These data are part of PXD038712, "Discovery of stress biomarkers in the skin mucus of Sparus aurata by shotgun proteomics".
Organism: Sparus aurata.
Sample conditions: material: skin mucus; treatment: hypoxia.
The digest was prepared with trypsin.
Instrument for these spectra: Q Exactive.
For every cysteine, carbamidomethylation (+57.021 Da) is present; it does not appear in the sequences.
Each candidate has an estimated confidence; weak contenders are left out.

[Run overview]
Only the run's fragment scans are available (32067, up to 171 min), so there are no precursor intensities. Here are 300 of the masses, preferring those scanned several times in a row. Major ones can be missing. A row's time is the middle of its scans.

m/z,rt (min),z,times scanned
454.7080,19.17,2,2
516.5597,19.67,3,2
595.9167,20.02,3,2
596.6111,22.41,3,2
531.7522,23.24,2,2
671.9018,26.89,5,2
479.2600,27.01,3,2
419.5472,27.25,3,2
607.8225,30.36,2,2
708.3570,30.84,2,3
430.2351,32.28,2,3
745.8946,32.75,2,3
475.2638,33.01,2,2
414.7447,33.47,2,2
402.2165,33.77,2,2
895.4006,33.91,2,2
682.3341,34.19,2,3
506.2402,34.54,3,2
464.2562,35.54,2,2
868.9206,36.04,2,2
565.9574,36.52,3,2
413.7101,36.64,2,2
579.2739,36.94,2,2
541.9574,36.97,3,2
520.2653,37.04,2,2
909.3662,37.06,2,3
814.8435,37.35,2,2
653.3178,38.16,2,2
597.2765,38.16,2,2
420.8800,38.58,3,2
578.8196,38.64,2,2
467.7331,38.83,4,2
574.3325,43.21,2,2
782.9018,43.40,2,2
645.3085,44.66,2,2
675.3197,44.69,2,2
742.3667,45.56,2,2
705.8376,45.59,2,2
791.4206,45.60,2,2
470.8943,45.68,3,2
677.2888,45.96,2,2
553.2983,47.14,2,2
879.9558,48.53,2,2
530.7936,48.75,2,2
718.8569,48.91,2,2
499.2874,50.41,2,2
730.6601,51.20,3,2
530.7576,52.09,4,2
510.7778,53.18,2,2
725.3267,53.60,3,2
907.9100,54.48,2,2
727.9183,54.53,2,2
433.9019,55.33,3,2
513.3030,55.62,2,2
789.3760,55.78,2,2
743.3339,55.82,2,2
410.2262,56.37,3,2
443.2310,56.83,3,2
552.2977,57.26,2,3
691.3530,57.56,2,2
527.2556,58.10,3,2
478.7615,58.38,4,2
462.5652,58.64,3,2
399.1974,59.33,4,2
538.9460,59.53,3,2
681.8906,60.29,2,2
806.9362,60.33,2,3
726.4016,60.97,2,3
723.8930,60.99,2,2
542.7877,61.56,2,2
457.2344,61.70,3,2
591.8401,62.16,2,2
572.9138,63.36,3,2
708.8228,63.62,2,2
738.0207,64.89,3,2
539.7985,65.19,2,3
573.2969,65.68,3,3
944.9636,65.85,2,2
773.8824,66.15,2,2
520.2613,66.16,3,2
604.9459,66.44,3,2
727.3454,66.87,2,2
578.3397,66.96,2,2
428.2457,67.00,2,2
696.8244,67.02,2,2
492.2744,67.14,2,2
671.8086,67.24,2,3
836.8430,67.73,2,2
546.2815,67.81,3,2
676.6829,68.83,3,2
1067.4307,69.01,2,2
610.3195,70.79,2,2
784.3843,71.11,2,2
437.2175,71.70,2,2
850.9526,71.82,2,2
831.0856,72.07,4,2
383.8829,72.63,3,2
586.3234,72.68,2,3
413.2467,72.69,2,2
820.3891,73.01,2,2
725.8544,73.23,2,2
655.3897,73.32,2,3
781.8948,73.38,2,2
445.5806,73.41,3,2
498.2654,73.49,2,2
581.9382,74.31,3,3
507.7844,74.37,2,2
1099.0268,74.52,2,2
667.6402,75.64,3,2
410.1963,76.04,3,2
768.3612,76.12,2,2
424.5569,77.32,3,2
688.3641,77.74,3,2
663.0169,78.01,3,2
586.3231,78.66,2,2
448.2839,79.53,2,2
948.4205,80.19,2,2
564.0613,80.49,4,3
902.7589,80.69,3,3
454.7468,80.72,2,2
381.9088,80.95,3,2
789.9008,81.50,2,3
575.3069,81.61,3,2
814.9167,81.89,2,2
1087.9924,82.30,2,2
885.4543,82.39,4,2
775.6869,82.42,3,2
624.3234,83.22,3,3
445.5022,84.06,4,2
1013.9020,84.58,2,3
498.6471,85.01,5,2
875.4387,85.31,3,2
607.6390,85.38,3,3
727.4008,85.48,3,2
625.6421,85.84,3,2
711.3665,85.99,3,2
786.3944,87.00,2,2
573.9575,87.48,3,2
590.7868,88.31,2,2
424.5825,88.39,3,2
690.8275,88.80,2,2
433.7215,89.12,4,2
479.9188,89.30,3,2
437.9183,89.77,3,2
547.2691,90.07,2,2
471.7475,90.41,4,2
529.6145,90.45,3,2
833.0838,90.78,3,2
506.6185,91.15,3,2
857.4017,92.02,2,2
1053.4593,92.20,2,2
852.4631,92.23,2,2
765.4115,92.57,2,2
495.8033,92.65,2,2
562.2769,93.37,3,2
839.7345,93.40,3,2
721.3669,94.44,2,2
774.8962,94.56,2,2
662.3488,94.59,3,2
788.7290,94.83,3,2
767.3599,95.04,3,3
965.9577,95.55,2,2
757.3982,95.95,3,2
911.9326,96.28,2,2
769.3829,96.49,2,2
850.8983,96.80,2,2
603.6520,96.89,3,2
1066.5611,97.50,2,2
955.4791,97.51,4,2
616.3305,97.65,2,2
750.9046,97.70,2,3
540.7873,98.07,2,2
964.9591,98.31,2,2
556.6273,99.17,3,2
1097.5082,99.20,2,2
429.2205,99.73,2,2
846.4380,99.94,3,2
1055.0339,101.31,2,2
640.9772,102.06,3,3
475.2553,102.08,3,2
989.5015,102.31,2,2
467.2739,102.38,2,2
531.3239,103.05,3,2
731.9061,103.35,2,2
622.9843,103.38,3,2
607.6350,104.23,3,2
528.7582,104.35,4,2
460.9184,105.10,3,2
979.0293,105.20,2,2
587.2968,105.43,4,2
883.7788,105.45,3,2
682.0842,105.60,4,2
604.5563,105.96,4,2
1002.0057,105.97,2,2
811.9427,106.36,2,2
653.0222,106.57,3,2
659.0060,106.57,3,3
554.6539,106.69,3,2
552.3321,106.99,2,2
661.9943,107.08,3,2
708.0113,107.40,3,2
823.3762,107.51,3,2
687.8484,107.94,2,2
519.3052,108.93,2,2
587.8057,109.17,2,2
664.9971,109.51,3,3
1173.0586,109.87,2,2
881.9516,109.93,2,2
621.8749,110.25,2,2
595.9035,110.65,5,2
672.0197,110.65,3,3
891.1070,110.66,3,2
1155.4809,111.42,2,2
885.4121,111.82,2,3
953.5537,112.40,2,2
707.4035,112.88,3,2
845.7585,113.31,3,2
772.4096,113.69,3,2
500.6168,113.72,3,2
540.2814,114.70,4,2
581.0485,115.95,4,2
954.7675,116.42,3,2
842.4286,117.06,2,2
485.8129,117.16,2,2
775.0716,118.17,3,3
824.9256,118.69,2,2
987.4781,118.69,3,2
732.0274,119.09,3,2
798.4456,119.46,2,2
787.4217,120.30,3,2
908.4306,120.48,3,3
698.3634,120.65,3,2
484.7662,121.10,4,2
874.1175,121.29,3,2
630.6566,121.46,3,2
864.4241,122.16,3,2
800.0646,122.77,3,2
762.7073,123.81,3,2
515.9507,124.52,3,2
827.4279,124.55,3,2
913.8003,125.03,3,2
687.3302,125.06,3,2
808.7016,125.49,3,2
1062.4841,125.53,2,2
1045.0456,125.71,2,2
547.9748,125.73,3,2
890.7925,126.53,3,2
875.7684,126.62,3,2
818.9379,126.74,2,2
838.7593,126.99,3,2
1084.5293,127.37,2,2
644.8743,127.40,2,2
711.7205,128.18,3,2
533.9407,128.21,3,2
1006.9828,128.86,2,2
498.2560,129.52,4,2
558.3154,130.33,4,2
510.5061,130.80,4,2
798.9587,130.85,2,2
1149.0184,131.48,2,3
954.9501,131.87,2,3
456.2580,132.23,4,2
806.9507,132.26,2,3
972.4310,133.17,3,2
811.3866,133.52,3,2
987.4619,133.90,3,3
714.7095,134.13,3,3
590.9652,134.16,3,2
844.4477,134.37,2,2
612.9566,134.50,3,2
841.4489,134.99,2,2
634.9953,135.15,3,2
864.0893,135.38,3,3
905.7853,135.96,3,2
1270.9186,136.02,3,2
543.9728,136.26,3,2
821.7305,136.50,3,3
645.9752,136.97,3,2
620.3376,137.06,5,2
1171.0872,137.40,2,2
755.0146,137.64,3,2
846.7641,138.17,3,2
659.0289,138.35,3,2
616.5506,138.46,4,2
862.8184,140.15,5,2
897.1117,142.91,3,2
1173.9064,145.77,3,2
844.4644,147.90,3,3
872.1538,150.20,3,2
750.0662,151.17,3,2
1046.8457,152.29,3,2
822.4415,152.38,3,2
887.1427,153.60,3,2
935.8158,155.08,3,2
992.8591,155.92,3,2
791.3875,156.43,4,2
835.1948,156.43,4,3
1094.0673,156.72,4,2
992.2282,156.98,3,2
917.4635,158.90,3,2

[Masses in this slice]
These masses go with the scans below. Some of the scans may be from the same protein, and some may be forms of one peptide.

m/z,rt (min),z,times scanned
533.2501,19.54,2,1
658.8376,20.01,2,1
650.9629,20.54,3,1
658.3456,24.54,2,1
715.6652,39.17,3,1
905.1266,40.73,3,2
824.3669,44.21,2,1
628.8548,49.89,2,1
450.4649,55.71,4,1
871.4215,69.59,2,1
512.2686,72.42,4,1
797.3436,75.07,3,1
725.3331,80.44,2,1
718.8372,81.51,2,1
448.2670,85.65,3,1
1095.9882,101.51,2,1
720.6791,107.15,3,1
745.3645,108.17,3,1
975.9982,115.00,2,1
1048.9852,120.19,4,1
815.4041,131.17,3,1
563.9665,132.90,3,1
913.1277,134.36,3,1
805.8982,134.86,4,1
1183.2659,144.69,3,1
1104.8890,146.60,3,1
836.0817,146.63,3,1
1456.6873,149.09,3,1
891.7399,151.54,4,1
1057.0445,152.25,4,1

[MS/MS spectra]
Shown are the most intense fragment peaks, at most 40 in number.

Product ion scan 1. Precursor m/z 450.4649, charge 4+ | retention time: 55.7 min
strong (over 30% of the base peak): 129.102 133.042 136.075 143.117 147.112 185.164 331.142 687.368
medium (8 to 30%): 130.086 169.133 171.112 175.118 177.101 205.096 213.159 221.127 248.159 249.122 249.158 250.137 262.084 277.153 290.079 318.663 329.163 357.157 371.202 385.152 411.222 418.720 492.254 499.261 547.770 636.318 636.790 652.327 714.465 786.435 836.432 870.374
Identified fragments:
* 129.10 = y1-H2O
* 130.09 = y1-NH3
* 133.04 = Imm-C(cam)
* 143.12 = a2
* 147.11 = y1
* 171.11 = b2
* 177.10 = y3-H2O^2+
* 318.66 = y5^2+
* 331.14 = b3
* 357.16 = int(VCP)
* 371.20 = y3
* 418.72 = y7^2+
* 492.25 = y8^2+
* 499.26 = y4
* 547.77 = y9-H2O^2+
* 636.32 = y5
* 636.79 = y10^2+
* 836.43 = y7
Ranked matches:
* AVCPVCEFSLHQSHK (99%)
Protein: Nuclear factor 7, brain-like (LOC115595916, A0A671XLX3)

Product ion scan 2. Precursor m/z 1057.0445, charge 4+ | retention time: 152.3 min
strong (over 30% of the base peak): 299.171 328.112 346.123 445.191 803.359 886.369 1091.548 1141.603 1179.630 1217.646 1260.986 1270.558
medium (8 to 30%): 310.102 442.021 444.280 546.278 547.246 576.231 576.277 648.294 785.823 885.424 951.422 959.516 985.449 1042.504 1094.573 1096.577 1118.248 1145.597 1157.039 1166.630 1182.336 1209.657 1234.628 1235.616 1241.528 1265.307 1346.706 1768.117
Identified fragments:
* 299.17 = int(NIA)
* 328.11 = b3-H2O
* 346.12 = b3
* 445.19 = b4
* 546.28 = y9^2+
* 576.23 = b5
* 576.28 = y4
* 803.36 = b7
* 1091.55 = y9
* 1141.60 = y30^3+
* 1145.60 = y19-H2O^2+
* 1260.99 = y33^3+
Ranked matches:
* (+42.01)-SSEVMNIAALGRPFTLGMLYDARKDELIPGFTLWDQK (60%)
Protein: a variant or close relative of B30.2/SPRY domain-containing protein (LOC115570627, A0A671Y2X0), if the peptide is right

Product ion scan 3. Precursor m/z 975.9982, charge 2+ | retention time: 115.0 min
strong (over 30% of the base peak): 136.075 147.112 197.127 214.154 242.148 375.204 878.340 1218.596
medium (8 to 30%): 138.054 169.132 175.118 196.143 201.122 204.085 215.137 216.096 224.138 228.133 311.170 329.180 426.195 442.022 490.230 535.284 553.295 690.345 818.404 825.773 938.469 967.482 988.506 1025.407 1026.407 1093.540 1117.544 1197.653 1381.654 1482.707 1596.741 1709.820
Identified fragments:
* 136.08 = Imm-Y
* 147.11 = y1
* 201.12 = int(TV)
* 214.15 = a2
* 216.10 = int(NT)
* 224.14 = b2-H2O
* 228.13 = int(IN)
* 242.15 = b2
* 311.17 = int(INT-H2O)
* 329.18 = int(INT)
* 375.20 = y3
* 490.23 = y4
* 553.30 = b5-NH3
* 690.35 = y6
* 818.40 = y7
* 967.48 = parent-NH3^2+
* 988.51 = y9
* 1117.54 = y10
* 1218.60 = y11
* 1381.65 = y12
* 1482.71 = y13
* 1596.74 = y14
* 1709.82 = y15
Ranked matches:
* QIINTYTEAVQTVDPMK (99%)
Protein: Pre-mRNA-splicing factor SYF1 (XAB2, A0A671XFX3)

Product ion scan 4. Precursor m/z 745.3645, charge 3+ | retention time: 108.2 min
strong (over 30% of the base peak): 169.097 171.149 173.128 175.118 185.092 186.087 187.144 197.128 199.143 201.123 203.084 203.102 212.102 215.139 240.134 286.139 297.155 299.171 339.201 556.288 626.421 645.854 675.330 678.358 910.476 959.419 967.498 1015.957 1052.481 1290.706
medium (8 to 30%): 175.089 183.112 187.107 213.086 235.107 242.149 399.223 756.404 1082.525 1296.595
Identified fragments:
* 175.12 = y1
* 556.29 = y4
* 678.36 = b7
* 756.40 = y6
* 967.50 = y8
* 1052.48 = b10
* 1082.53 = y9
Ranked matches:
* VHGPSTVVCDVDPNSLYAFR with an M+1 precursor (90%)
Protein: Tripartite motif containing 36 (TRIM36, A0A671UKY0)

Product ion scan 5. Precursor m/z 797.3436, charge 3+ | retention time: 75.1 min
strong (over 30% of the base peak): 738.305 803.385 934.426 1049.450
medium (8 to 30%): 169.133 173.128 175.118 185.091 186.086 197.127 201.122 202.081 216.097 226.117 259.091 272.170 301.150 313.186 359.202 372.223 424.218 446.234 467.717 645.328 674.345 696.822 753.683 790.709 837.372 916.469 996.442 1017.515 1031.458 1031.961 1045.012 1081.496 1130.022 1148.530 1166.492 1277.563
Identified fragments:
* 169.13 = int(PV-CO)
* 175.12 = y1
* 186.09 = b2
* 197.13 = int(PV)
* 226.12 = int(GPA)
* 259.09 = int(EE)
* 467.72 = y8^2+
* 738.31 = y6
* 837.37 = y7
* 934.43 = y8
* 1049.45 = y9
* 1148.53 = y10
* 1277.56 = y11
Ranked matches:
* NAPACSGPASAEEVDPVSMEESR (90%)
Protein: Nardilysin convertase (NRDC, A0A671YTR9)
Probable co-eluting peptide: NSVTSRPLEGETTTLEEVSSPR, 3+, precursor 797.06. Ions: b2 202.08, y2 272.17, b3 301.15, y3 359.20, y4 446.23, b6 645.33, y6 674.35, y7 803.39, y8 916.47, y9 1017.52

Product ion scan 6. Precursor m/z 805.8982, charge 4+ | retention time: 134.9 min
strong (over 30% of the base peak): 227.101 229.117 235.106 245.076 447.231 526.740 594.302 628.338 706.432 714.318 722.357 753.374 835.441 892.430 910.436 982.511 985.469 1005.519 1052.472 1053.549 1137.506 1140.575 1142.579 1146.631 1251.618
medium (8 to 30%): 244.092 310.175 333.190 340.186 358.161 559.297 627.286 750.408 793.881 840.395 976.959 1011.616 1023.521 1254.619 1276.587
Identified fragments:
* 244.09 = b2
* 627.29 = b5
* 628.34 = y11^2+
* 714.32 = b6
* 793.88 = y14^2+
* 892.43 = y8
* 910.44 = b8
* 976.96 = y18-NH3^2+
* 985.47 = y18^2+
* 1005.52 = y9
* 1023.52 = b9
* 1142.58 = y10
Ranked matches:
* DQVHFSPVILDPNTANGCLHLSDDLTSVR (90%)
Protein: Nuclear factor 7, brain-like (LOC115595916, A0A671XLX3)

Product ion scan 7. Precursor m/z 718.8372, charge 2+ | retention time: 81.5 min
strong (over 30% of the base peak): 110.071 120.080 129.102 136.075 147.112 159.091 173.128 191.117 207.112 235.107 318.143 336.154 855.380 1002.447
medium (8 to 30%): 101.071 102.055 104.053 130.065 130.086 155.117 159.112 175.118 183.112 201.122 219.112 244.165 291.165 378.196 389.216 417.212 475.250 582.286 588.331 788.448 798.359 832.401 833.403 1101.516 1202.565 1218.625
Identified fragments:
* 102.06 = Imm-E
* 120.08 = Imm-F
* 129.10 = y1-H2O
* 130.09 = y1-NH3
* 136.08 = Imm-Y
* 147.11 = y1
* 173.13 = int(TV-CO)
* 183.11 = int(TV-H2O)
* 201.12 = int(TV)
* 207.11 = a2
* 235.11 = b2
* 291.17 = y3
* 318.14 = b3-H2O
* 336.15 = b3
* 378.20 = y4
* 417.21 = b4-H2O
* 582.29 = b5
* 798.36 = y8
* 855.38 = b8
* 1002.45 = y10
* 1101.52 = y11
* 1202.57 = y12
Ranked matches:
* YATVFGSEGFSSGK (99%)
Protein: a variant or close relative of Nuclear factor 7, brain-like (LOC115595916, A0A671XLX3)

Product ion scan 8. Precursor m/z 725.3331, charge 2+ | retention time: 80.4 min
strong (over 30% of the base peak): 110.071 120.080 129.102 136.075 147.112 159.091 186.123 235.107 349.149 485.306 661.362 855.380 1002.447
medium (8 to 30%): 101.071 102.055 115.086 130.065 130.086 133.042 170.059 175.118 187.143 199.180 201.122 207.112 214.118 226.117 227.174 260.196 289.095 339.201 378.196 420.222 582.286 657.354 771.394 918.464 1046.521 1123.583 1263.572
Identified fragments:
* 102.06 = Imm-E
* 120.08 = Imm-F
* 129.10 = y1-H2O
* 130.09 = y1-NH3
* 136.08 = Imm-Y
* 147.11 = y1
* 186.12 = y2-H2O
* 207.11 = a2
* 235.11 = b2
* 349.15 = b3
* 378.20 = y4
* 582.29 = y6
* 855.38 = y9
* 1002.45 = y10
Ranked matches:
* YANVFGSEGFSSGK (98%)
Protein: Nuclear factor 7, brain-like (LOC115595916, A0A671XLX3)
Probable co-eluting peptide: WGCGAFNGDPQLK, 2+, precursor 725.33. Ions: y2 260.20, y4 485.31, y6 657.35, y7 771.39, y8 918.46, y10 1046.52, y12 1263.57

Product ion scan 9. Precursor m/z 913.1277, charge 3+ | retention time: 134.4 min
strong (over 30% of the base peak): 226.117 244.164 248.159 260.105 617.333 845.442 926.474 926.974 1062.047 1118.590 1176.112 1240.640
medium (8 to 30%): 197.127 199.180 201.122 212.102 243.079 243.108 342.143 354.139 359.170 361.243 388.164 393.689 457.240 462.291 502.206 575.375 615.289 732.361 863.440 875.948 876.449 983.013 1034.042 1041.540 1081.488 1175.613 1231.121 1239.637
Identified fragments:
* 243.08 = b2-NH3
* 243.11 = int(QN)
* 248.16 = y2
* 260.11 = b2
* 361.24 = y3
* 388.16 = b3
* 462.29 = y4
* 502.21 = b4
* 575.38 = y5
* 615.29 = b5
* 875.95 = y16^2+
* 876.45 = y16^2+ isotope
* 926.47 = y17^2+
* 926.97 = y17^2+ isotope
* 983.01 = y18^2+
* 1062.05 = y20^2+
* 1118.59 = y21^2+
* 1175.61 = y22^2+
* 1176.11 = y22^2+ isotope
* 1231.12 = y23-NH3^2+
* 1239.64 = y23^2+
Ranked matches:
* MQQNLGTITGGDSNDRDFLVLTLTK (90%)
Protein: Phosphatidylinositol 3,4,5-trisphosphate 3-phosphatase and dual-specificity protein phosphatase PTEN (ptenb, A0A671XGH0)

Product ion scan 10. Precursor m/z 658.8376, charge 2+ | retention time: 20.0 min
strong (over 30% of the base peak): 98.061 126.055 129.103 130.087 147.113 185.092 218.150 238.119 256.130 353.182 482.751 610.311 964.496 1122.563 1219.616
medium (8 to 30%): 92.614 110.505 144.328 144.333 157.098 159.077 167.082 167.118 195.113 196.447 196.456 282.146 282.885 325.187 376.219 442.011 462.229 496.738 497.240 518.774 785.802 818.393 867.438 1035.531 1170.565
Identified fragments:
* 129.10 = y1-H2O
* 130.09 = y1-NH3
* 147.11 = y1
* 157.10 = int(PS-CO)
* 159.08 = int(SA)
* 167.08 = int(PS-H2O)
* 167.12 = a2
* 185.09 = int(PS)
* 195.11 = b2
* 218.15 = y2
* 238.12 = int(PSA-H2O)
* 256.13 = int(PSA)
* 282.15 = b3
* 325.19 = a4
* 353.18 = b4
* 376.22 = y4
* 482.75 = y10^2+
* 610.31 = y13^2+
* 867.44 = y9
* 964.50 = y10
* 1035.53 = y11
* 1122.56 = y12
* 1170.57 = b13
* 1219.62 = y13
Ranked matches:
* PPSAPTSTTTSAAK (99%)
Protein: Coronin (CORO1B, A0A671W8P9)

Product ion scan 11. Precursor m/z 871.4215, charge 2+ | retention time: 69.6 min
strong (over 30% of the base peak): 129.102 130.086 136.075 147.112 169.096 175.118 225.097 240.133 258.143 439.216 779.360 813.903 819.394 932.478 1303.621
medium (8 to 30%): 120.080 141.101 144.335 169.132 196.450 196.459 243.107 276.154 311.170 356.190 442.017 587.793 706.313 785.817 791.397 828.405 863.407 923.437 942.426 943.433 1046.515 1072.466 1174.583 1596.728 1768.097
Identified fragments:
* 129.10 = y1-H2O
* 130.09 = y1-NH3
* 136.08 = Imm-Y
* 147.11 = y1
* 243.11 = int(NQ)
* 258.14 = y2-H2O
* 276.15 = y2
* 356.19 = int(LNQ)
* 439.22 = y3
* 587.79 = b10^2+
* 706.31 = b6
* 791.40 = a7
* 813.90 = y13^2+
* 819.39 = b7
* 923.44 = y7
* 932.48 = b8
* 1046.52 = b9
* 1174.58 = b10
* 1303.62 = b11
Ranked matches:
* DRAEAYILNQEYEK (98%)
Protein: DnaJ homolog subfamily C member 3 (dnajc3b, A0A671UVA5)

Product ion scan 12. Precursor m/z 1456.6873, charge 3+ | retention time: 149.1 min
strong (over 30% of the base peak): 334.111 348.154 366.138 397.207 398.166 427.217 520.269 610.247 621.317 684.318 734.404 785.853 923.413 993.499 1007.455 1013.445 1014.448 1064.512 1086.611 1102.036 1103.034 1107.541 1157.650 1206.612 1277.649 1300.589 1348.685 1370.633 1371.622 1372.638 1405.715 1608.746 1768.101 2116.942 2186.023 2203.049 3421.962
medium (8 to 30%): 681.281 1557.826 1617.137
Identified fragments:
* 348.15 = int(FAE)
* 398.17 = int(PAND)
* 427.22 = int(LPSE)
* 520.27 = y5
* 610.25 = b5
* 621.32 = y6
* 681.28 = b6
* 684.32 = int(PSELEQ)
* 734.40 = y7
* 923.41 = b8
* 993.50 = y9
* 1102.04 = y21^2+
* 1107.54 = y10
* 1206.61 = y11
* 1277.65 = y12
* 1348.69 = y13
* 1405.72 = y14
* 2186.02 = y21-NH3
* 2203.05 = y21
Ranked matches:
* EADFFAELTQPANDWNMALPSELEQNGAAVNMQLTNSTAK with an M+1 precursor (35%)
* EADFFAELTQPANDWN(+0.98)MALPSELEQNGAAVNMQLTNSTAK (25%)
* EADFFAELTQPAN(+0.98)DWNMALPSELEQNGAAVNMQLTNSTAK (25%)
Protein: ADP-ribosylation factor GTPase-activating protein 2 (ARFGAP2, A0A671XEL3)

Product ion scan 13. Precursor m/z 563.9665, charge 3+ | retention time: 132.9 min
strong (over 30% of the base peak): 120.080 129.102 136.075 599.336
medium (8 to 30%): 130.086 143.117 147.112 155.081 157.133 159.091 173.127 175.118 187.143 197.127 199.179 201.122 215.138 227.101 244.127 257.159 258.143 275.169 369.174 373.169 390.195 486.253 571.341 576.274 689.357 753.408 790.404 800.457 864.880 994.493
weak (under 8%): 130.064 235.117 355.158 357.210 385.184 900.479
Identified fragments:
* 120.08 = Imm-F
* 129.10 = y1-H2O
* 130.09 = y1-NH3
* 147.11 = y1
* 155.08 = int(PG)
* 159.09 = Imm-W
* 187.14 = int(TL-CO)
* 197.13 = int(TL-H2O)
* 215.14 = int(TL)
* 227.10 = b2-NH3
* 235.12 = b4-NH3^2+
* 244.13 = b2
* 257.16 = y2-H2O
* 258.14 = y2-NH3
* 275.17 = y2
* 355.16 = b3-H2O
* 373.17 = b3
* 390.20 = y3
* 486.25 = b4
* 571.34 = a5
* 576.27 = y4
* 599.34 = b5
* 689.36 = y5
* 753.41 = b7
* 790.40 = y6
* 900.48 = b8
* 994.49 = y8
Ranked matches:
* KDELIPGFTLWDQK (99%)
Protein: a variant or close relative of B30.2/SPRY domain-containing protein (LOC115570627, A0A671Y2X0)

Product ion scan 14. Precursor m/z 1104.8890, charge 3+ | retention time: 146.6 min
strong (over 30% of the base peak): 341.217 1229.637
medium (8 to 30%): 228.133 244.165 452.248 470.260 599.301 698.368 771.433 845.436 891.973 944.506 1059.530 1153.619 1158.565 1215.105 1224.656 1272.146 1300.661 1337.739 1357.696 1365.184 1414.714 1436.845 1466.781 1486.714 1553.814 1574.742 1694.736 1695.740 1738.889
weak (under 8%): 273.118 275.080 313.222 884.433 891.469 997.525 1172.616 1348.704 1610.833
Identified fragments:
* 228.13 = b3
* 244.17 = y2
* 273.12 = int(SGQ)
* 275.08 = int(CGG)
* 313.22 = a4
* 341.22 = b4
* 452.25 = y4-H2O
* 470.26 = y4
* 599.30 = y5
* 698.37 = y6
* 845.44 = y7
* 884.43 = b9
* 944.51 = y8
* 997.53 = b10
* 1059.53 = y9
* 1153.62 = b11
* 1158.57 = y22^2+
* 1172.62 = y10
* 1215.11 = y23^2+
* 1224.66 = b12
* 1229.64 = y11
* 1337.74 = b13
* 1357.70 = y13
* 1414.71 = y14
* 1466.78 = b14
* 1486.71 = b29^2+
* 1553.81 = b15
* 1574.74 = y15
* 1610.83 = b16
* 1738.89 = b17
Ranked matches:
* GGIIDEDALLRALESGQCGGAGLDVFVEEPPK (99%)
Protein: D-3-phosphoglycerate dehydrogenase (PHGDH, A0A671YUI3)

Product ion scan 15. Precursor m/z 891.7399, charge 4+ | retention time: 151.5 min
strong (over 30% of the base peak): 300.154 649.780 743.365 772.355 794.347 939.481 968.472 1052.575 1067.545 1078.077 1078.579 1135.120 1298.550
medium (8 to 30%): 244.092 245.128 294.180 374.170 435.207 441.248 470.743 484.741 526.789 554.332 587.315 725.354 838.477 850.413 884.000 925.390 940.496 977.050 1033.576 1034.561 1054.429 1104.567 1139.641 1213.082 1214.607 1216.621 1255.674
Identified fragments:
* 294.18 = y2
* 441.25 = y3
* 554.33 = y4
* 725.35 = b9-H2O
* 743.37 = b9
* 838.48 = y7
* 884.00 = y15^2+
* 939.48 = b11
* 977.05 = y17^2+
* 1034.56 = y18^2+
* 1052.58 = b12
* 1078.08 = y19^2+
* 1078.58 = y19^2+ isotope
* 1139.64 = y10
* 1255.67 = b25^2+
Ranked matches:
* ASGSVQGGVPVLLELSDSVFRQPVSLTGNLLFFK with an M+2 precursor (90%)
Protein: D-3-phosphoglycerate dehydrogenase (PHGDH, A0A671YUI3)

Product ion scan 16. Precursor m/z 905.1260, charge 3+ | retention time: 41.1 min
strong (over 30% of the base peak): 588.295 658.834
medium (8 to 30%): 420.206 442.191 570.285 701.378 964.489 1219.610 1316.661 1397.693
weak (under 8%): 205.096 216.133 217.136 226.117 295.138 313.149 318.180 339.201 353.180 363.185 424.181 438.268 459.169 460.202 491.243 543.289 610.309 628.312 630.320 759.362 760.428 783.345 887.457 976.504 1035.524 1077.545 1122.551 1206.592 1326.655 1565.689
Compared with scan 10, this peptide measures about 1396.70 Da heavier. Recurring here: scan 10's y10, y11, y12, y13 and y13^2+.
Identified fragments:
* 216.13 = b2
* 339.20 = int(PQL)
* 353.18 = int(APPS)
* 438.27 = int(PQLV)
* 610.31 = y13^2+
* 628.31 = b13^2+
* 658.83 = y14^2+
* 964.49 = y10
* 1035.52 = y11
* 1122.55 = y12
* 1219.61 = y13
* 1316.66 = y14
* 1326.66 = b14
* 1397.69 = b15
Ranked matches:
* SKPQLVSQDSGAGAAPPSAPTSTTTSAAK (90%)
Protein: Coronin (CORO1B, A0A671W8P9)

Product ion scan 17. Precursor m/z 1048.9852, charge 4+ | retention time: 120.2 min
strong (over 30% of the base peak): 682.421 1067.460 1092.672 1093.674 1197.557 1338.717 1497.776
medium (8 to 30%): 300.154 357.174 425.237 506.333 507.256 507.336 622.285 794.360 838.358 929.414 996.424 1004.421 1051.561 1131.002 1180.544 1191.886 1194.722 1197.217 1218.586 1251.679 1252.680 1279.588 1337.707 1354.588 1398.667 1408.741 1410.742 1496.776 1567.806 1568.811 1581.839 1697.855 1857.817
Identified fragments:
* 357.17 = b3
* 425.24 = int(PVLD)
* 507.26 = y4
* 622.29 = y5
* 838.36 = y7
* 929.41 = y17^2+
* 996.42 = y9
* 1067.46 = y10
* 1180.54 = y11
* 1197.22 = y33^3+
* 1197.56 = y33^3+ isotope
* 1857.82 = y17
Ranked matches:
* IDQSCPTVCGHAAPVLDIQWSPHDDNVIASASEDCTVK (90%)
Protein: Coronin (CORO1B, A0A671W8P9)

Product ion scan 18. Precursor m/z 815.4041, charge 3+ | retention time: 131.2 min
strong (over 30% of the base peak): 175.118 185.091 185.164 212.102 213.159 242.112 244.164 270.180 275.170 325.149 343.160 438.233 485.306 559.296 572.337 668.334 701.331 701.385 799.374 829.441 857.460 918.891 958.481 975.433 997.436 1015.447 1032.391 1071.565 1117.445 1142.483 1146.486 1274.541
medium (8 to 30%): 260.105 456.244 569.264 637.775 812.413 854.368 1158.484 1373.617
Identified fragments:
* 185.09 = int(SP)
* 185.16 = int(VI-CO)
* 213.16 = int(VI)
* 260.11 = int(MQ)
* 275.17 = y3
* 485.31 = y5
* 569.26 = b6
* 572.34 = y6
* 637.78 = b12^2+
* 668.33 = b7
* 701.39 = y7
* 799.37 = b8
* 812.41 = y8-NH3
* 829.44 = y8
* 958.48 = y9
* 997.44 = b10-H2O
* 1015.45 = b10
* 1071.57 = y10
* 1146.49 = b11
* 1274.54 = b12
* 1373.62 = b13
Ranked matches:
* SAVSHSVMSEMQVIEQESPIGAK (90%)
Protein: ADP-ribosylation factor GTPase-activating protein 2 (ARFGAP2, A0A671XEL3)

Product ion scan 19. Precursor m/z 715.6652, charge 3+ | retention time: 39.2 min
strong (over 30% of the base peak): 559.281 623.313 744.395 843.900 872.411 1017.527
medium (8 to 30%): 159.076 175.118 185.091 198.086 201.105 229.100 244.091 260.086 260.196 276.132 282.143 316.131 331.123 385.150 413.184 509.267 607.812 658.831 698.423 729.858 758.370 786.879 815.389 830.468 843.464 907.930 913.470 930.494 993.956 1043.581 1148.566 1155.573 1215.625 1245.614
Identified fragments:
* 159.08 = b2
* 198.09 = b3-H2O
* 244.09 = int(GDA)
* 260.09 = int(SGD)
* 260.20 = y2
* 331.12 = b4
* 729.86 = y14^2+
* 758.37 = y15^2+
* 786.88 = y16^2+
* 815.39 = y17^2+
* 830.47 = y7
* 843.90 = y18^2+
* 872.41 = y19^2+
* 907.93 = y20^2+
* 993.96 = y22^2+
* 1043.58 = y9
* 1215.63 = y11
Ranked matches:
* ASGDAGGGGGGGEGDNVGDREIIK (99%)
Protein: Nardilysin convertase (NRDC, A0A671YTR9)

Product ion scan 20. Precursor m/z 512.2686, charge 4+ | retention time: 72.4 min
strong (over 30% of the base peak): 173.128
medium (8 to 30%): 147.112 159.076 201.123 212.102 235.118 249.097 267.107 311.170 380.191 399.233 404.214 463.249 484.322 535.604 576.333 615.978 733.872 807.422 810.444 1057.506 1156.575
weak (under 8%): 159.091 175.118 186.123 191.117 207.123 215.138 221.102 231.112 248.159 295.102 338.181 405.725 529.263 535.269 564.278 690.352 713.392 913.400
Identified fragments:
* 147.11 = y1
* 159.08 = int(AS)
* 173.13 = a2
* 201.12 = b2
* 207.12 = int(HP-CO)
* 212.10 = int(PN)
* 235.12 = int(HP)
* 248.16 = y2
* 249.10 = int(EH-H2O)
* 267.11 = int(EH)
* 311.17 = int(PNV)
* 380.19 = int(IEH)
* 405.73 = y8^2+
* 463.25 = y5
* 535.27 = y15^3+
* 535.60 = y15^3+ isotope
* 576.33 = y6
* 615.98 = y17^3+
* 713.39 = y7
* 733.87 = y14^2+
* 810.44 = y8
* 1057.51 = y10
* 1156.58 = y11
Ranked matches:
* SLIEHPNVVSCPHLGASTK (99%)
Protein: D-3-phosphoglycerate dehydrogenase (PHGDH, A0A671YUI3)

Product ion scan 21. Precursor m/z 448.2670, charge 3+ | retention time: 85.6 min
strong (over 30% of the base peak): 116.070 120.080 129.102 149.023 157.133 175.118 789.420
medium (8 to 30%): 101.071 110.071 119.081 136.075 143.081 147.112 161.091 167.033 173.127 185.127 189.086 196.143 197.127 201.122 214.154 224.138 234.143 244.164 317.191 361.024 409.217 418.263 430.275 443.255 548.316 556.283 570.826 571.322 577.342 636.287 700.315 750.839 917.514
Identified fragments:
* 101.07 = Imm-Q
* 120.08 = Imm-F
* 157.13 = a2
* 175.12 = y1
* 185.13 = b2
* 317.19 = y3
* 430.28 = y4
* 570.83 = y10-H2O^2+
* 571.32 = y10-NH3^2+
* 577.34 = y5
* 789.42 = y7
* 917.51 = y8
Ranked matches:
* AIQLKPDFLAAR (99%)
Protein: DnaJ homolog subfamily C member 3 (dnajc3b, A0A671UVA5)

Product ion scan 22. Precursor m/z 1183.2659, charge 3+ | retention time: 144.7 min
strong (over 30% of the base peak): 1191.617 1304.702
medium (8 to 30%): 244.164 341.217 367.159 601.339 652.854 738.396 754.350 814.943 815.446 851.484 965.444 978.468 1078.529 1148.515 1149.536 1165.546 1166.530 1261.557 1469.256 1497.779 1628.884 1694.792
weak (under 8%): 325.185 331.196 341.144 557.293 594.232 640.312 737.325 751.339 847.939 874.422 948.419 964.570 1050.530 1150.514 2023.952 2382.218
Identified fragments:
* 325.19 = int(PNI)
* 341.14 = int(PNE)
* 594.23 = b7-NH3
* 601.34 = y6
* 640.31 = int(PPSLMN)
* 652.85 = y12^2+
* 738.40 = y7
* 814.94 = y15^2+
* 815.45 = y15^2+ isotope
* 851.48 = y8
* 964.57 = y9
* 1148.52 = b12-H2O
* 1166.53 = b12
* 1191.62 = y22^2+
* 1304.70 = y12
* 1469.26 = y27^2+
* 1497.78 = y28^2+
* 1628.88 = y15
* 2382.22 = y22
Ranked matches:
* MGPGPNGPMVN(+0.98)IPPSLMNNPNIPNEIIHGLQAGR (40%)
* MGPGPNGPMVNIPPSLMNNPNIPNEIIHGLQAGR with an M+1 precursor (30%)
* MGPGPN(+0.98)GPMVNIPPSLMNNPNIPNEIIHGLQAGR (5%)
Protein: Heterogeneous nuclear ribonucleoprotein M (HNRNPM, A0A671YYM3), if the peptide is right

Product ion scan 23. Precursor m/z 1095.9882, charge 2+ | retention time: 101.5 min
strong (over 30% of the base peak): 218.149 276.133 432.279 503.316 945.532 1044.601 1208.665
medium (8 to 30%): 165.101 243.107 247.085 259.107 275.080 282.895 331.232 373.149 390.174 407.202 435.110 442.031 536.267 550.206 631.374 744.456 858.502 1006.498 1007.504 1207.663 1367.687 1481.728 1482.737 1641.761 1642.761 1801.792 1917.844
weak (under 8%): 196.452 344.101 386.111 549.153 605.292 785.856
Identified fragments:
* 218.15 = y2
* 243.11 = int(QN)
* 247.09 = int(NC-CO)
* 259.11 = b2-NH3
* 275.08 = int(NC)
* 276.13 = b2
* 331.23 = y3
* 373.15 = b3-NH3
* 390.17 = b3
* 432.28 = y4
* 435.11 = int(NCC)
* 503.32 = y5
* 549.15 = int(NCCN)
* 550.21 = b4
* 631.37 = y6
* 744.46 = y7
* 858.50 = y8
* 945.53 = y9
* 1044.60 = y10
* 1207.66 = y11
* 1367.69 = y12
* 1481.73 = y13
* 1482.74 = y13 isotope
* 1641.76 = y14
* 1642.76 = y14 isotope
* 1801.79 = y15
Ranked matches:
* FQNCCNCYVSNLQATLAK (99%)
Protein: B30.2/SPRY domain-containing protein (LOC115570627, A0A671Y2X0)

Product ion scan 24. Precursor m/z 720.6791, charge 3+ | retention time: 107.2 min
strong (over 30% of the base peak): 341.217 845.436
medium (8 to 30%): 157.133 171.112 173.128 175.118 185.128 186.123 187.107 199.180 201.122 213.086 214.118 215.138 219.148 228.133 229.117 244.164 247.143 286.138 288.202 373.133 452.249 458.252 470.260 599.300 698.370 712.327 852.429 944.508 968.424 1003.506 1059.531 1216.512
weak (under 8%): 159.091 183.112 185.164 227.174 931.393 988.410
Compared with scan 14, this peptide measures about 1152.63 Da lighter. Shared peaks include scan 14's y2, y4, y5, y6, y7, y8 and y9.
Identified fragments:
* 157.13 = a2
* 171.11 = y3^2+
* 185.13 = b2
* 201.12 = int(LD-CO)
* 219.15 = int(VF-CO)
* 229.12 = int(LD)
* 244.16 = y2
* 247.14 = int(VF)
* 286.14 = int(GLD)
* 341.22 = y3
* 452.25 = y4-H2O
* 470.26 = y4
* 599.30 = y5
* 698.37 = y6
* 845.44 = y7
* 931.39 = b10
* 944.51 = y8
* 988.41 = b11
* 1059.53 = y9
* 1216.51 = b13
Ranked matches:
* ALESGQCGGAGLDVFVEEPPK (99%)
Protein: D-3-phosphoglycerate dehydrogenase (PHGDH, A0A671YUI3)

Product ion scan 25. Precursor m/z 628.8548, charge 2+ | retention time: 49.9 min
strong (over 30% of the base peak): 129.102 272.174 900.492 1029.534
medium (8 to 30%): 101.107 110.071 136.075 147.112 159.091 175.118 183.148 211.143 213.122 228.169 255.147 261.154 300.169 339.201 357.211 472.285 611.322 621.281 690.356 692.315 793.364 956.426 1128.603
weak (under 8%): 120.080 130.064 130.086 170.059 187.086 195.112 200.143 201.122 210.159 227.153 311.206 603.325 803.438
Identified fragments:
* 101.11 = a1
* 175.12 = y1
* 201.12 = int(IS)
* 210.16 = b2-H2O
* 211.14 = b2-NH3
* 228.17 = b2
* 339.20 = b3-H2O
* 357.21 = b3
* 472.29 = y4
* 603.33 = y5
* 690.36 = y6
* 803.44 = y7
* 900.49 = y8
* 1029.53 = y9
* 1128.60 = y10
Ranked matches:
* KVEPISMTVPR (99%)
Protein: Coronin (CORO1B, A0A671W8P9)
Probable co-eluting peptide: WIYTAGTSDNK, 2+, precursor 628.30. Ions: y1 147.11, y2 261.15, b2 300.17, y6 621.28, y7 692.32, y8 793.36, y9 956.43

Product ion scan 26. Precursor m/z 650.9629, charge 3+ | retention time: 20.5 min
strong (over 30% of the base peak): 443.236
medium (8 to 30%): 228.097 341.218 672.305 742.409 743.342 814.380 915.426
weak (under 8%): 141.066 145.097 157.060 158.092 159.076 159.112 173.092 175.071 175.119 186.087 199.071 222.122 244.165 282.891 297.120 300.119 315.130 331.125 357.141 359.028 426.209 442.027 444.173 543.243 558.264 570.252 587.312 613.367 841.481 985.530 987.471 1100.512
Identified fragments:
* 141.07 = b2-H2O
* 145.10 = int(AT-CO)
* 157.06 = int(SS-H2O)
* 158.09 = y1-NH3
* 159.08 = b2
* 173.09 = int(AT)
* 175.07 = int(SS)
* 175.12 = y1
* 186.09 = int(AN)
* 222.12 = y4^2+
* 228.10 = b3-H2O
* 315.13 = b4-H2O
* 426.21 = y4-NH3
* 443.24 = y4
* 558.26 = y5
* 672.31 = y6
* 743.34 = y7
* 814.38 = y8
* 915.43 = y9
* 1100.51 = y11
Ranked matches:
* ASSSSSVSSANATAANDPGNR (90%)
Protein: Tripartite motif containing 36 (TRIM36, A0A671UKY0)

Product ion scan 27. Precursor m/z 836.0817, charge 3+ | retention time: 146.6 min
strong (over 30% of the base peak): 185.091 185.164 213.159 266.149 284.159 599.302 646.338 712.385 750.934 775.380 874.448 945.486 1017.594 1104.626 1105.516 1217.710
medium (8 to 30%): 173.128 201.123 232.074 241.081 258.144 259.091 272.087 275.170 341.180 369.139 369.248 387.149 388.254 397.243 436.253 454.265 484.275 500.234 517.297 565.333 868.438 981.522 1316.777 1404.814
Identified fragments:
* 173.13 = int(IS-CO)
* 185.16 = a2
* 201.12 = int(IS)
* 213.16 = b2
* 232.07 = int(CA)
* 241.08 = int(EE-H2O)
* 258.14 = y2-NH3
* 259.09 = int(EE)
* 275.17 = y2
* 369.14 = int(EEQ-H2O)
* 387.15 = int(EEQ)
* 388.25 = y3
* 500.23 = int(IEEQ)
* 517.30 = y4
* 599.30 = b5
* 646.34 = y5
* 712.39 = b6
* 775.38 = y6
* 868.44 = b8-H2O
* 874.45 = y7
* 945.49 = y8
* 981.52 = b9-H2O
* 1105.52 = y9
Ranked matches:
* VIEEQISSLSDSICAVEEELQK (99%)
Protein: Nuclear factor 7, brain-like (LOC115595916, A0A671XLX3)

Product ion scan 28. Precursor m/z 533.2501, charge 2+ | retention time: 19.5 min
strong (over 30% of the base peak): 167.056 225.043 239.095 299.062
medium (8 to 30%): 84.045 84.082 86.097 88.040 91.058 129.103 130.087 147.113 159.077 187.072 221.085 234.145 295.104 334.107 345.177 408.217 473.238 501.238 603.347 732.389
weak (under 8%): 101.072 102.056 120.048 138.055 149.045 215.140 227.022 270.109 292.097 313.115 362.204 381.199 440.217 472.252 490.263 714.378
Identified fragments:
* 84.05 = Imm-E-H2O
* 84.08 = Imm-K-NH3
* 86.10 = Imm-L/I
* 88.04 = a1
* 101.07 = Imm-Q
* 102.06 = Imm-E
* 129.10 = y1-H2O
* 130.09 = y1-NH3
* 147.11 = y1
* 159.08 = a2
* 187.07 = b2
* 234.15 = y2
* 270.11 = b3-CH4SO
* 334.11 = b3
* 345.18 = y3-NH3
* 362.20 = y3
* 408.22 = y7-CH4SO^2+
* 440.22 = y7^2+
* 472.25 = y4-H2O
* 473.24 = y4-NH3
* 490.26 = y4
* 603.35 = y5
* 714.38 = y6-H2O
* 732.39 = y6
Ranked matches:
* DAM(+15.99)ELQQSK (99%)
Protein: Protein FAM76B (FAM76B, A0A671VK56)

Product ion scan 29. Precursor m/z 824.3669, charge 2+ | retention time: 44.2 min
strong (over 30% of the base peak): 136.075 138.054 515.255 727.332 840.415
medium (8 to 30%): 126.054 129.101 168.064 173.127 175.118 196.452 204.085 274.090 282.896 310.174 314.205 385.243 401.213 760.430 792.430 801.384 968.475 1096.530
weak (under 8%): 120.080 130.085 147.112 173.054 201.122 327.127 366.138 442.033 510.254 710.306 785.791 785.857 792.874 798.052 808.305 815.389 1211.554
Identified fragments:
* 136.08 = Imm-Y
* 173.05 = int(GD)
* 175.12 = y1
* 327.13 = int(PDN)
* 401.21 = y3
* 515.26 = y4
* 710.31 = y6-NH3
* 727.33 = y6
* 808.31 = b7
* 840.42 = y7
* 968.48 = y8
* 1096.53 = y9
* 1211.55 = y10
Ranked matches:
* YGDTDQQLPDNPER (99%)
Protein: a variant or close relative of Nuclear factor 7, brain-like (LOC115595916, A0A671XLX3)

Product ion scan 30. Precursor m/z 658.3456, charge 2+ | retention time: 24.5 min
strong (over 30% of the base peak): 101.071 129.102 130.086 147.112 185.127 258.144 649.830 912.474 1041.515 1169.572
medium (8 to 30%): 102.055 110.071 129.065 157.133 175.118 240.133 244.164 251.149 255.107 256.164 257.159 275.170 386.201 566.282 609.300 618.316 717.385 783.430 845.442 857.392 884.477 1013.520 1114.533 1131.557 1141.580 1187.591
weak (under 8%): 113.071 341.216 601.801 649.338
Identified fragments:
* 101.07 = Imm-Q
* 102.06 = Imm-E
* 129.10 = y1-H2O
* 130.09 = y1-NH3
* 147.11 = y1
* 157.13 = a2
* 185.13 = b2
* 256.16 = b3
* 257.16 = y2-H2O
* 258.14 = y2-NH3
* 275.17 = y2
* 386.20 = y3-H2O
* 566.28 = y9^2+
* 601.80 = y10^2+
* 649.34 = parent-H2O^2+
* 649.83 = parent-NH3^2+
* 783.43 = b7
* 884.48 = a8
* 912.47 = b8
* 1013.52 = a9
* 1041.52 = b9
* 1114.53 = y9-NH3
* 1131.56 = y9
* 1141.58 = a10
* 1169.57 = b10
Ranked matches:
* LAALREEEEQK (99%)
Protein: Nuclear factor 7, brain-like (LOC115595916, A0A671XLX3)

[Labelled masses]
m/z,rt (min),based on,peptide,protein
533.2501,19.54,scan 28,DAM(+15.99)ELQQSK,FAM76B
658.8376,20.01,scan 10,PPSAPTSTTTSAAK,CORO1B
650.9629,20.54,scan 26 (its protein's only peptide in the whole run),ASSSSSVSSANATAANDPGNR,TRIM36 (rests on one peptide)
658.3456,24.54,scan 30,LAALREEEEQK,"Nuclear factor 7, brain-like (A0A671XLX3)"
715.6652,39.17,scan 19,ASGDAGGGGGGGEGDNVGDREIIK,NRDC
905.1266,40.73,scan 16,SKPQLVSQDSGAGAAPPSAPTSTTTSAAK,CORO1B
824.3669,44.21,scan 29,YGDTDQQLPDNPER,"a variant or close relative of Nuclear factor 7, brain-like (A0A671XLX3)"
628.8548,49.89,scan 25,KVEPISMTVPR,CORO1B
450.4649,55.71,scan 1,AVCPVCEFSLHQSHK,"Nuclear factor 7, brain-like (A0A671XLX3)"
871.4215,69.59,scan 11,DRAEAYILNQEYEK,dnajc3b
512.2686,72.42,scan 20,SLIEHPNVVSCPHLGASTK,PHGDH
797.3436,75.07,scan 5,NAPACSGPASAEEVDPVSMEESR,NRDC
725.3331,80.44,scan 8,YANVFGSEGFSSGK,"Nuclear factor 7, brain-like (A0A671XLX3)"
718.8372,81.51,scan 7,YATVFGSEGFSSGK,"a variant or close relative of Nuclear factor 7, brain-like (A0A671XLX3)"
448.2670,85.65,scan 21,AIQLKPDFLAAR,dnajc3b
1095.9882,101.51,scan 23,FQNCCNCYVSNLQATLAK,B30.2/SPRY domain-containing protein (A0A671Y2X0)
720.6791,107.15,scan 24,ALESGQCGGAGLDVFVEEPPK,PHGDH
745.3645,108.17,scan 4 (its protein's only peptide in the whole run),VHGPSTVVCDVDPNSLYAFR with an M+1 precursor,TRIM36 (rests on one peptide)
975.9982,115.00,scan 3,QIINTYTEAVQTVDPMK,XAB2
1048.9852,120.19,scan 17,IDQSCPTVCGHAAPVLDIQWSPHDDNVIASASEDCTVK,CORO1B
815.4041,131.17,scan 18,SAVSHSVMSEMQVIEQESPIGAK,ARFGAP2
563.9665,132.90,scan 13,KDELIPGFTLWDQK,a variant or close relative of B30.2/SPRY domain-containing protein (A0A671Y2X0)
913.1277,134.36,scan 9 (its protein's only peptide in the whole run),MQQNLGTITGGDSNDRDFLVLTLTK,ptenb (rests on one peptide)
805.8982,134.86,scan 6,DQVHFSPVILDPNTANGCLHLSDDLTSVR,"Nuclear factor 7, brain-like (A0A671XLX3)"
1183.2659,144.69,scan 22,MGPGPNGPMVN(+0.98)IPPSLMNNPNIPNEIIHGLQAGR (only a guess),"HNRNPM, if the peptide is right"
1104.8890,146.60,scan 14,GGIIDEDALLRALESGQCGGAGLDVFVEEPPK,PHGDH
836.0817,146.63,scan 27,VIEEQISSLSDSICAVEEELQK,"Nuclear factor 7, brain-like (A0A671XLX3)"
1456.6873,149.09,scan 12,EADFFAELTQPANDWNMALPSELEQNGAAVNMQLTNSTAK with an M+1 precursor (uncertain),ARFGAP2
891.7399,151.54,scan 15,ASGSVQGGVPVLLELSDSVFRQPVSLTGNLLFFK with an M+2 precursor,PHGDH
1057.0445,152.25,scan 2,(+42.01)-SSEVMNIAALGRPFTLGMLYDARKDELIPGFTLWDQK (uncertain),"a variant or close relative of B30.2/SPRY domain-containing protein (A0A671Y2X0), if the peptide is right"

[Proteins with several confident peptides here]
- Scans 1, 6, 7, 8, 27, 29 and 30: 7 peptides of Nuclear factor 7, brain-like (LOC115595916, A0A671XLX3) or of its close relatives.
- Scans 4 and 26: 2 peptides of Tripartite motif containing 36 (TRIM36, A0A671UKY0). These scans cover residues 626-645 and 806-826 of its 892 residues.
- Scans 5 and 19: 2 peptides of Nardilysin convertase (NRDC, A0A671YTR9). These scans cover residues 9-55 of its 1087 residues.
- Scans 10, 16, 17 and 25: 4 peptides of Coronin (CORO1B, A0A671W8P9). These scans cover residues 72-109, 345-355 and 410-438 of its 504 residues.
- Scans 11 and 21: 2 peptides of DnaJ homolog subfamily C member 3 (dnajc3b, A0A671UVA5). These scans cover residues 98-109 and 343-356 of its 498 residues.
- Scans 12 and 18: 2 peptides of ADP-ribosylation factor GTPase-activating protein 2 (ARFGAP2, A0A671XEL3). These scans cover residues 150-189 and 336-358 of its 548 residues.
- Scans 13 and 23: 2 peptides of B30.2/SPRY domain-containing protein (LOC115570627, A0A671Y2X0) or of its close relatives. Scan 2 may belong here too.
- Scans 14, 15, 20 and 24: 4 peptides of D-3-phosphoglycerate dehydrogenase (PHGDH, A0A671YUI3). These scans cover residues 237-268, 271-289 and 432-465 of its 528 residues.